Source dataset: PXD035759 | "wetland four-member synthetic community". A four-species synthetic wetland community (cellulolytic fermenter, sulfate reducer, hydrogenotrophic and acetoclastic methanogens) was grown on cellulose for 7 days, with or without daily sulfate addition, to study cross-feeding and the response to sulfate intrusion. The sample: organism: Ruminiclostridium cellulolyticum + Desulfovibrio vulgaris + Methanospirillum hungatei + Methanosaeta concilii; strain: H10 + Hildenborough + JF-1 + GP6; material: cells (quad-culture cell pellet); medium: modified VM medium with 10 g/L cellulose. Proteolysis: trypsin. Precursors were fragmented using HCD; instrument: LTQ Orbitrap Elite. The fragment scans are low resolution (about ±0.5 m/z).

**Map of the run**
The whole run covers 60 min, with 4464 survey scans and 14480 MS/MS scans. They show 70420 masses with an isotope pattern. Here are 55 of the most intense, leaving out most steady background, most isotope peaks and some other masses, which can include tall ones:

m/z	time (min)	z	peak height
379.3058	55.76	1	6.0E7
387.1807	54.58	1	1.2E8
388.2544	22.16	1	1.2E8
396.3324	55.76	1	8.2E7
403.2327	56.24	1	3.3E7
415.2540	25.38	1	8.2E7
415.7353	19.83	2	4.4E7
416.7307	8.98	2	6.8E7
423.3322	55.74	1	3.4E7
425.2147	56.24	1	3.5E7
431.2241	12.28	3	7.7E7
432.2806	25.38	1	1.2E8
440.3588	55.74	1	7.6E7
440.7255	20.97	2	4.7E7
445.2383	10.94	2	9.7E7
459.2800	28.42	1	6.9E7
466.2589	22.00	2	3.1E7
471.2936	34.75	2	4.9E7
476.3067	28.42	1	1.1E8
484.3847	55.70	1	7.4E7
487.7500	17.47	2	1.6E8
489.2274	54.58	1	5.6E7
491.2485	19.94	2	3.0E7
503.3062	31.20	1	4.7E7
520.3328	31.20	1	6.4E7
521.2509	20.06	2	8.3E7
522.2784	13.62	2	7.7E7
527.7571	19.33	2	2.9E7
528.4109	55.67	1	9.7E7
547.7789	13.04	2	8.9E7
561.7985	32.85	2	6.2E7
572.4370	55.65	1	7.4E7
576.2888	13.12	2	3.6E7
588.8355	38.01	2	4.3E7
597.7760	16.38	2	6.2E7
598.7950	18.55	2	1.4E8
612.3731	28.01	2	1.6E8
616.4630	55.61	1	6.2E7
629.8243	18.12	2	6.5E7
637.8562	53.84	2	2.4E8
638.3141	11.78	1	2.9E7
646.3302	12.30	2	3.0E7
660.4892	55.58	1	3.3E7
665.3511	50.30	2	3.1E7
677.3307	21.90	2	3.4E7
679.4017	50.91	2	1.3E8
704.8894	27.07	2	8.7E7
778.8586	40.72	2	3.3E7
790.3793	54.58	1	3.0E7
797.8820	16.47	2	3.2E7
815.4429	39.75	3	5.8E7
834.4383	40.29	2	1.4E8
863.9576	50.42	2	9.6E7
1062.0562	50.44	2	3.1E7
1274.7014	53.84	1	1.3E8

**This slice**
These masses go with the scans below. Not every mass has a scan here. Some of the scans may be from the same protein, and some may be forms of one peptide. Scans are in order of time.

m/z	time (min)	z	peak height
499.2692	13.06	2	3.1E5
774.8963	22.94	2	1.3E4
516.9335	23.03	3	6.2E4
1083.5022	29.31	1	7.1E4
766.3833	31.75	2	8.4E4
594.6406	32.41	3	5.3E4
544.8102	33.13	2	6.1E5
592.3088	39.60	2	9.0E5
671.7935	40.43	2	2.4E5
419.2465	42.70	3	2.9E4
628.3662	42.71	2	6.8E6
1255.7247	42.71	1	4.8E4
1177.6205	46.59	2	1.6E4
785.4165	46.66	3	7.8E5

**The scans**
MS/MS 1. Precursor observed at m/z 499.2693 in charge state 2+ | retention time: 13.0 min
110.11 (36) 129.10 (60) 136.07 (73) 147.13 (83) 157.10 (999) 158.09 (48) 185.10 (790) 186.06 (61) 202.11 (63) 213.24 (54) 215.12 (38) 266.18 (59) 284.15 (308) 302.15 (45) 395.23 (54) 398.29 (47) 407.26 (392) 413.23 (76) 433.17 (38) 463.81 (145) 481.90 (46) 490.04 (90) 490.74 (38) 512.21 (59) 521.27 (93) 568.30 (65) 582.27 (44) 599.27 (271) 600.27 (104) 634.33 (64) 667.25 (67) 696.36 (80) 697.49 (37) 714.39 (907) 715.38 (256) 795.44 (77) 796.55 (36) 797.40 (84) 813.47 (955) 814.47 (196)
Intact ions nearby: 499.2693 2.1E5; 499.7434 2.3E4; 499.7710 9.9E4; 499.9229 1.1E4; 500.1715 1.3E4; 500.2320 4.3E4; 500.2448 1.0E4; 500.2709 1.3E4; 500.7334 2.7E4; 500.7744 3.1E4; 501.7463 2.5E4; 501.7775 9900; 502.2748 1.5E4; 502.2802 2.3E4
Fragment annotation:
ion	m/z
y1 +K	147.13
y2 +H	284.15
y3 +E	413.23
y4 +V	512.21
y5 +S	599.27
y6 +D	714.39
y7 +V	813.47
y7++	407.26
y8++ +L	463.81
b2 +AL	185.10
y1-H2O	129.10
y3-H2O	395.23
y5-NH3	582.27
y7-H2O	795.44
b6-NH3	568.30
a2	157.10
b7-H2O or y6-H2O	696.36
precursor-H2O++	490.04
imm. H	110.11
y5 iso1	600.27
y6 iso1	715.38
y7-H2O iso1	796.55
y7 iso1	814.47
Sequences that fit:
1. ALVDSVEHK | 0.99

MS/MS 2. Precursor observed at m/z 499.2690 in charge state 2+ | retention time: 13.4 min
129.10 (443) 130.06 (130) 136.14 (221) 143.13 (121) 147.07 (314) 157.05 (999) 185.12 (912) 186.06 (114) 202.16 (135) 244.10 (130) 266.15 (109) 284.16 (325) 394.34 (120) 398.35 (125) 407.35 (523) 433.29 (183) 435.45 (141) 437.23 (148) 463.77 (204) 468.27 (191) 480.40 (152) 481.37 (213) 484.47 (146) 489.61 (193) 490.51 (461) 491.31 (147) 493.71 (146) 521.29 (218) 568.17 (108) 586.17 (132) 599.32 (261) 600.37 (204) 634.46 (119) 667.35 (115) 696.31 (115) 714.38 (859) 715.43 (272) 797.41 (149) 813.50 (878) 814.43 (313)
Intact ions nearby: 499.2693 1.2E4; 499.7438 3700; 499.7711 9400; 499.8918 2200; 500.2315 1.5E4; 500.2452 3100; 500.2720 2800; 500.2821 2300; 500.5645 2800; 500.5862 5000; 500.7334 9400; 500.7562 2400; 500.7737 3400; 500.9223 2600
The same precursor as scan 1 and at about the same time. Shared peaks include that scan's b2, y1, y5, y6, y7, y7++ and y8++.
Fragment annotation:
ion	m/z
y1 +K	147.07
y5	599.32
y6 +D	714.38
y7 +V	813.50
y7++	407.35
y8++ +L	463.77
b2 +AL	185.12
y1-H2O	129.10
b5-H2O	468.27
a2	157.05
b3-H2O or y2-H2O	266.15
y2 or b3	284.16
b7-H2O or y6-H2O	696.31
precursor-H2O++	490.51
y6 iso1	715.43
y7 iso1	814.43
Sequences that fit:
1. ALVDSVEHK | 0.99

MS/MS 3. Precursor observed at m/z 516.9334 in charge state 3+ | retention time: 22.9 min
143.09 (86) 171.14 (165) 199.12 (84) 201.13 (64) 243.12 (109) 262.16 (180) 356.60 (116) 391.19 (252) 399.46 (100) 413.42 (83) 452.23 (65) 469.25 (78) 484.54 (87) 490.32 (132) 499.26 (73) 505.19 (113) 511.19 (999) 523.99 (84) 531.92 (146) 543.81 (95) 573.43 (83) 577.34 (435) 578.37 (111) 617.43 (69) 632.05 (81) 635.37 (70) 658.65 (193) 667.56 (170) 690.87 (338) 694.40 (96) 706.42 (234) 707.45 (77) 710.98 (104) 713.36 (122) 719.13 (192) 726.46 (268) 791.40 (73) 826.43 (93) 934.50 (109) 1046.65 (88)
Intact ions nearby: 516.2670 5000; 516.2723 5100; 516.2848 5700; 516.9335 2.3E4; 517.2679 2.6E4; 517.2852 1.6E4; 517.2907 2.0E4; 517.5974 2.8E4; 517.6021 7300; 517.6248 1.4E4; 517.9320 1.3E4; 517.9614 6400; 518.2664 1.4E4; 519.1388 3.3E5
Fragment annotation:
ion	m/z
y2 +SR	262.16
y3 +E	391.19
y4 +V	490.32
y5 +S	577.34
y6 +E	706.42
y8 +DI	934.50
y9++ +K	531.92
y11++ +TV	632.05
y12++ +A	667.56
y13++ +S	710.98
b2-NH3	199.12
b5-H2O	469.25
b7-NH3	713.36
b8-NH3	826.43
b8-H2O++	413.42
b12-H2O++	635.37
precursor-H2O+++	511.19
y5 iso1	578.37
y6 iso1	707.45
Sequences that fit:
1. QSATVKDIESVESR | 0.99

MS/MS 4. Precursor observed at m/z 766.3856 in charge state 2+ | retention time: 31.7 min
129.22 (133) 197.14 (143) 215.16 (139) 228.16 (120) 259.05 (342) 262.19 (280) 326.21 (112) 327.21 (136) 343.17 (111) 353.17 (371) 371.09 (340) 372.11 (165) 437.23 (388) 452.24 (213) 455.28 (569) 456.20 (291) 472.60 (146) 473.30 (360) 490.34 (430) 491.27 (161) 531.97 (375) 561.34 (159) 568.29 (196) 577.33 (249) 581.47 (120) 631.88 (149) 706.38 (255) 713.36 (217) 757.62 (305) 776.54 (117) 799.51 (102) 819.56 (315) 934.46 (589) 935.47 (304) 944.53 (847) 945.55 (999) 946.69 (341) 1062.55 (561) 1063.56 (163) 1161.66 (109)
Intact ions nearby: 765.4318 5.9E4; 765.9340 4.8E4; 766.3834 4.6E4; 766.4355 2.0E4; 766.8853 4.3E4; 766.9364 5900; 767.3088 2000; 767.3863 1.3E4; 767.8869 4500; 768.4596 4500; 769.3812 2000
Compared with scan 3, the neutral mass is about 17.02 Da lighter. Recurring here: scan 3's y2, y4, y5, y6, y8, y9++ and y11++.
Fragment annotation:
ion	m/z
y2 +SR	262.19
y4 +VE	490.34
y5 +S	577.33
y6 +E	706.38
y7 +I	819.56
y8 +D	934.46
y9 +K	1062.55
y9++	531.97
y10 +V	1161.66
y11++ +T	631.88
b4	371.09
b7 +VKD	713.36
y4-NH3	473.30
b4-H2O	353.17
b5-H2O	452.24
a4	343.17
y10++ or b6-NH3	581.47
precursor-H2O++	757.62
y4 iso1	491.27
y8 iso1	935.47
y9 iso1	1063.56
Sequences that fit:
1. [Gln->pyro-Glu]-QSATVKDIESVESR | 0.99

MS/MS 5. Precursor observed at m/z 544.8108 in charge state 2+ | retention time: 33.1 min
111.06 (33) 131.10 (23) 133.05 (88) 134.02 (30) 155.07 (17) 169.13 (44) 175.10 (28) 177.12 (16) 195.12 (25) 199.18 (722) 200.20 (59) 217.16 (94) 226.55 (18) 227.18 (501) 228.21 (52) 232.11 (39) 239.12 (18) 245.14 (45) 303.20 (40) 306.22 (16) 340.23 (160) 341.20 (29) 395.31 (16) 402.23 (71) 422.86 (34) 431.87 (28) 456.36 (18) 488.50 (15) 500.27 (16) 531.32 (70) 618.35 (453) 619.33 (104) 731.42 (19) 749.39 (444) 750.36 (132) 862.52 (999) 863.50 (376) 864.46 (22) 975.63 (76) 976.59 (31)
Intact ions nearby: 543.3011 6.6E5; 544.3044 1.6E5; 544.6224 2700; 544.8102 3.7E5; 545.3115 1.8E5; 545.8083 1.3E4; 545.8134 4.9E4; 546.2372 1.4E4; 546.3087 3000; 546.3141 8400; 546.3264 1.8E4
Fragment annotation:
ion	m/z
y1 +R	175.10
y2 +G	232.11
y3 +A	303.20
y4 +V	402.23
y5 +E	531.32
y6 +S	618.35
y7 +M	749.39
y8 +L	862.52
y8++	431.87
y9 +I	975.63
b2 +II	227.18
b3 +L	340.23
y7-H2O	731.42
y8-H2O++	422.86
a2	199.18
y6 iso1	619.33
y7 iso1	750.36
y8 iso1	863.50
y9 iso1	976.59
Sequences that fit:
1. IILMSEVAGR | 0.99

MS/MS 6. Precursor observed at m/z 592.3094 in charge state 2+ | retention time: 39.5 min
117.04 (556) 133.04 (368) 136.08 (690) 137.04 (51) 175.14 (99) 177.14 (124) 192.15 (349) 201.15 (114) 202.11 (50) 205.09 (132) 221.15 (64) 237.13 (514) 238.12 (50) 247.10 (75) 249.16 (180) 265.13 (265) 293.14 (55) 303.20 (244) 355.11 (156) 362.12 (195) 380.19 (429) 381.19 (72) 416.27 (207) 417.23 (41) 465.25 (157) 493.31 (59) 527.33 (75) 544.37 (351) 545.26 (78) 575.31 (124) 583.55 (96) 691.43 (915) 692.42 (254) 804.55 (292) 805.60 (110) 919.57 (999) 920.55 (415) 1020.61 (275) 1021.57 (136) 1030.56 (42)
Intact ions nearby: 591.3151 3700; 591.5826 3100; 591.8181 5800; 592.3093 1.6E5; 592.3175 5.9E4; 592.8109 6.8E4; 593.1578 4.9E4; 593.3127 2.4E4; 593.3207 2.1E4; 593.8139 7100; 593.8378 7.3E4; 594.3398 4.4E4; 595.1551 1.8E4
Fragment annotation:
ion	m/z
y1 +R	175.14
y3 +GA	303.20
y4 +I	416.27
y5 +Q	544.37
y6 +F	691.43
y7 +I	804.55
y8 +D	919.57
y9 +T	1020.61
b2 +YT	265.13
b3 +D	380.19
b4 +I	493.31
y5-NH3	527.33
b2-H2O	247.10
b3-H2O	362.12
a2	237.13
a4	465.25
precursor-H2O++	583.55
b3 iso1	381.19
y4 iso1	417.23
y5 iso1	545.26
y6 iso1	692.42
y7 iso1	805.60
y8 iso1	920.55
y9 iso1	1021.57
Sequences that fit:
1. YTDIFQIGAR | 0.99

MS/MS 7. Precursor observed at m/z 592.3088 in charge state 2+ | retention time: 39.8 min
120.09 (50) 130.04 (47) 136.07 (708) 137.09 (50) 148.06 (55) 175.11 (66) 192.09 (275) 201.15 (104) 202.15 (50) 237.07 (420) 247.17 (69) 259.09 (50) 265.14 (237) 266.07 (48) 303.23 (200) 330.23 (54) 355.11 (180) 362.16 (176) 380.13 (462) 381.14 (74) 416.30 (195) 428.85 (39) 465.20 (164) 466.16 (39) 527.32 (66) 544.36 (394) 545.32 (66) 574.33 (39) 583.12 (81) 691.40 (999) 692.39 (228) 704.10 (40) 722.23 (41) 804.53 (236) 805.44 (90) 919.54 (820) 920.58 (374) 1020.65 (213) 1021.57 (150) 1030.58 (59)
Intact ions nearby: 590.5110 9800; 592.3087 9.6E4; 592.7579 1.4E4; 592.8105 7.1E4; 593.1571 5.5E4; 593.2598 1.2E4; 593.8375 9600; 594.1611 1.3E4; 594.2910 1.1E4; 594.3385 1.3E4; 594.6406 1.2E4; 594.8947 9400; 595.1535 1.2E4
Same precursor as scan 6 and at about the same time. Shared peaks include scan 6's y1, y3, y4, y5, y6, y7, y8 and y9.
Fragment annotation:
ion	m/z
y1 +R	175.11
y3 +GA	303.23
y4 +I	416.30
y5 +Q	544.36
y6 +F	691.40
y7 +I	804.53
y8 +D	919.54
y9 +T	1020.65
b2 +YT	265.14
b3 +D	380.13
y5-NH3	527.32
b2-H2O	247.17
b3-H2O	362.16
a2	237.07
a4	465.20
precursor-H2O++	583.12
imm. F	120.09
b3 iso1	381.14
y5 iso1	545.32
y6 iso1	692.39
y7 iso1	805.44
y8 iso1	920.58
y9 iso1	1021.57
Sequences that fit:
1. YTDIFQIGAR | 0.99

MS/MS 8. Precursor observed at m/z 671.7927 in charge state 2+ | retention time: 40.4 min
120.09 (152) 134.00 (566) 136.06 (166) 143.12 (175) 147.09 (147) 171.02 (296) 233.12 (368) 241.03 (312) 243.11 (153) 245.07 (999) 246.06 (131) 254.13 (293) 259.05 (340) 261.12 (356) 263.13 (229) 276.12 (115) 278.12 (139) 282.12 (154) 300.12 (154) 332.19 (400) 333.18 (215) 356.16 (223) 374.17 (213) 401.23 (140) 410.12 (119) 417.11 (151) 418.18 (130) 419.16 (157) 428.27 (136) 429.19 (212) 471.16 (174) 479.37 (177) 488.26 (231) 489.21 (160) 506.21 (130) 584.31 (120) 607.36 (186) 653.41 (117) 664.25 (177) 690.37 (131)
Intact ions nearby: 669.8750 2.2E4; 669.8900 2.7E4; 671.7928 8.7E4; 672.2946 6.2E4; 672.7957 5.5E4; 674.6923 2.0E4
Fragment annotation:
ion	m/z
y1 +D	134.00
y2 +E	263.13
y6	690.37
b5	506.21
b6 +F	653.41
y3-H2O	374.17
b3-H2O	254.13
b4-H2O	417.11
b5-H2O	488.26
a2	147.09
imm. F	120.09
imm. Y	136.06
Sequences that fit:
1. SSPYAFQGLEED | 0.90

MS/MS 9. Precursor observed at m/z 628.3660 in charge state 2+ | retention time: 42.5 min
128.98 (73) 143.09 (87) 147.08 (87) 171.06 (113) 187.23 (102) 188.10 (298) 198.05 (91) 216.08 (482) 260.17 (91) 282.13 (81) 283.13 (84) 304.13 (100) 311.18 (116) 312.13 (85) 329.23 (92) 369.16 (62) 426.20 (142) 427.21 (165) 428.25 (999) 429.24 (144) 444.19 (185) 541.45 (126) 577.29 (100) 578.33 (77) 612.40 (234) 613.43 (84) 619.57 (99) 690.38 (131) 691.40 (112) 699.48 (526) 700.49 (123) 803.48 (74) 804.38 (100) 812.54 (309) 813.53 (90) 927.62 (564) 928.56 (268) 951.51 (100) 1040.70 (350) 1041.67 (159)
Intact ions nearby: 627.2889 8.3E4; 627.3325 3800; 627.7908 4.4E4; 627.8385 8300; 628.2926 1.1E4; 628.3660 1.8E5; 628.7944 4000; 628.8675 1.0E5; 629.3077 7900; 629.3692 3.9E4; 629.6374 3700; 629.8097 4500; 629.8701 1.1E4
Fragment annotation:
ion	m/z
y1 +K	147.08
y2 +I	260.17
y4 +PA	428.25
y5 +I	541.45
y6 +A	612.40
y7 +S	699.48
y8 +L	812.54
y9 +D	927.62
y10 +L	1040.70
b2 +NT	216.08
b3 +L	329.23
b4 +D	444.19
y1-H2O	128.98
b2-H2O	198.05
b3-H2O	311.18
b4-H2O	426.20
b4-NH3	427.21
a2	188.10
precursor-H2O++	619.57
y4 iso1	429.24
y6 iso1	613.43
y7 iso1	700.49
y8 iso1	813.53
y9 iso1	928.56
y10 iso1	1041.67
Sequences that fit:
1. NTLDLSAIPAIK | 0.99

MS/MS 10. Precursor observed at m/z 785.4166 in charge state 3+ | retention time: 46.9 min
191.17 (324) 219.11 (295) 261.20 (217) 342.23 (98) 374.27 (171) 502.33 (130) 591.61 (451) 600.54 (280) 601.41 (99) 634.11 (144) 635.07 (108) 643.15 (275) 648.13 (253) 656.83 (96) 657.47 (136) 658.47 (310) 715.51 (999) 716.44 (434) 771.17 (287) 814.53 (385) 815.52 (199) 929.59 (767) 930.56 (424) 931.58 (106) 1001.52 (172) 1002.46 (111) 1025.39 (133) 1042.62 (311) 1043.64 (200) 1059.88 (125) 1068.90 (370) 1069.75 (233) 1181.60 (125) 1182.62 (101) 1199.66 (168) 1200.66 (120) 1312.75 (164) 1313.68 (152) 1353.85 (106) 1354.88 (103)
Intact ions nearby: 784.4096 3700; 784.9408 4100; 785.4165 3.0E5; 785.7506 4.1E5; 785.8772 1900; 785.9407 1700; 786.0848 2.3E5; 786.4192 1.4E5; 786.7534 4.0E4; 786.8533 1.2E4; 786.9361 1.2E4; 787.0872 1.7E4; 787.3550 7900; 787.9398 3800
Fragment annotation:
ion	m/z
y3 +GGK	261.20
y4 +I	374.27
y5 +Q	502.33
y6 +V	601.41
y7 +G	658.47
y8 +G	715.51
y9 +V	814.53
y10 +D	929.59
y11 +I	1042.62
y14 +PTI	1353.85
y20++	1025.39
y21++ +S	1068.90
b2 +FA	219.11
b9	1001.52
b11 +PT	1199.66
b11++	600.54
b12 +I	1312.75
b12++	656.83
b14++ +ID	771.17
b11-H2O	1181.60
b11-H2O++	591.61
a2	191.17
y8 iso1	716.44
y9 iso1	815.52
y10 iso1	930.56
b9 iso1	1002.46
y11 iso1	1043.64
b11-H2O iso1	1182.62
b11 iso1	1200.66
b12 iso1	1313.68
y14 iso1	1354.88
Sequences that fit:
1. FASSELQHTPTIIDVGGVQIGGK | 0.99

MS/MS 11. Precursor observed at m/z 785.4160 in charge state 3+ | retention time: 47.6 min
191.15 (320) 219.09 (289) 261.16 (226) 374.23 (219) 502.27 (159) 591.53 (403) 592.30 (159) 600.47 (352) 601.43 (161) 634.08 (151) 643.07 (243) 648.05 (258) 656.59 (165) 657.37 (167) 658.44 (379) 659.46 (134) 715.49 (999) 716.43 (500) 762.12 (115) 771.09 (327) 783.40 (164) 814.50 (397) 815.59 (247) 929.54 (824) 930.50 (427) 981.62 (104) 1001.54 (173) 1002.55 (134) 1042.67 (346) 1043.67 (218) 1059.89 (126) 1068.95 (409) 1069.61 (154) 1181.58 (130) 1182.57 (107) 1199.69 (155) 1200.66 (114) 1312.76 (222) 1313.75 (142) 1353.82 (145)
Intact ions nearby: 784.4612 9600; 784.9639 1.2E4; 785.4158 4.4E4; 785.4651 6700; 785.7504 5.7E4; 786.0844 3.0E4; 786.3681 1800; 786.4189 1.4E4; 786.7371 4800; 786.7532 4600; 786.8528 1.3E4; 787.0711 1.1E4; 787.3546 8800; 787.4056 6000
Same precursor as scan 10. The peaks in common include scan 10's y6, y7, y8, y9, y10, y11, y14 and y21++.
Fragment annotation:
ion	m/z
y3 +GGK	261.16
y4 +I	374.23
y5 +Q	502.27
y6 +V	601.43
y7 +G	658.44
y8 +G	715.49
y9 +V	814.50
y10 +D	929.54
y11 +I	1042.67
y14 +PTI	1353.82
y19++	981.62
y21++ +SS	1068.95
b2 +FA	219.09
b9	1001.54
b11 +PT	1199.69
b11++	600.47
b12 +I	1312.76
b14++ +ID	771.09
b11-H2O	1181.58
b11-H2O++	591.53
b12-H2O++	648.05
b14-H2O++	762.12
a2	191.15
y7 iso1	659.46
y8 iso1	716.43
y9 iso1	815.59
y10 iso1	930.50
b9 iso1	1002.55
y11 iso1	1043.67
b11-H2O iso1	1182.57
b11 iso1	1200.66
b12 iso1	1313.75
Sequences that fit:
1. FASSELQHTPTIIDVGGVQIGGK | 0.99

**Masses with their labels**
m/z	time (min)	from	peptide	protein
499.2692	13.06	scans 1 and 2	ALVDSVEHK	Citramalate synthase (B8I1T6)
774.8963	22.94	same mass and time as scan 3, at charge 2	QSATVKDIESVESR	Phospho-2-dehydro-3-deoxyheptonate aldolase (B8I3Y3)
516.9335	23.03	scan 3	QSATVKDIESVESR	Phospho-2-dehydro-3-deoxyheptonate aldolase (B8I3Y3)
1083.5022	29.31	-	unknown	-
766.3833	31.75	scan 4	[Gln->pyro-Glu]-QSATVKDIESVESR	Phospho-2-dehydro-3-deoxyheptonate aldolase (B8I3Y3)
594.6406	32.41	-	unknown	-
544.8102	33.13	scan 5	IILMSEVAGR	Citramalate synthase (B8I1T6)
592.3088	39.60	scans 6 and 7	YTDIFQIGAR	Phospho-2-dehydro-3-deoxyheptonate aldolase (B8I3Y3)
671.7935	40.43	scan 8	SSPYAFQGLEED	Phospho-2-dehydro-3-deoxyheptonate aldolase (B8I3Y3)
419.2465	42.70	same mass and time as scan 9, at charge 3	NTLDLSAIPAIK	Phospho-2-dehydro-3-deoxyheptonate aldolase (B8I3Y3)
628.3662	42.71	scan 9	NTLDLSAIPAIK	Phospho-2-dehydro-3-deoxyheptonate aldolase (B8I3Y3)
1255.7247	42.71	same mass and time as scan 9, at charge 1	NTLDLSAIPAIK	Phospho-2-dehydro-3-deoxyheptonate aldolase (B8I3Y3)
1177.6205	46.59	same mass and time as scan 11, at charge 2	FASSELQHTPTIIDVGGVQIGGK	Phospho-2-dehydro-3-deoxyheptonate aldolase (B8I3Y3)
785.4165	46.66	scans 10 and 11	FASSELQHTPTIIDVGGVQIGGK	Phospho-2-dehydro-3-deoxyheptonate aldolase (B8I3Y3)

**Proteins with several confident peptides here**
- Scans 1, 2 and 5: 2 peptides of Citramalate synthase (Ccel_3433, B8I1T6). These scans cover residues 328-337 and 509-517 of its 520 residues.
- Scans 3, 4, 6, 7, 8, 9, 10 and 11: 5 peptides of Phospho-2-dehydro-3-deoxyheptonate aldolase (Ccel_2071, B8I3Y3). These scans cover residues 7-20, 71-93, 134-145, 177-186 and 248-259 of its 337 residues.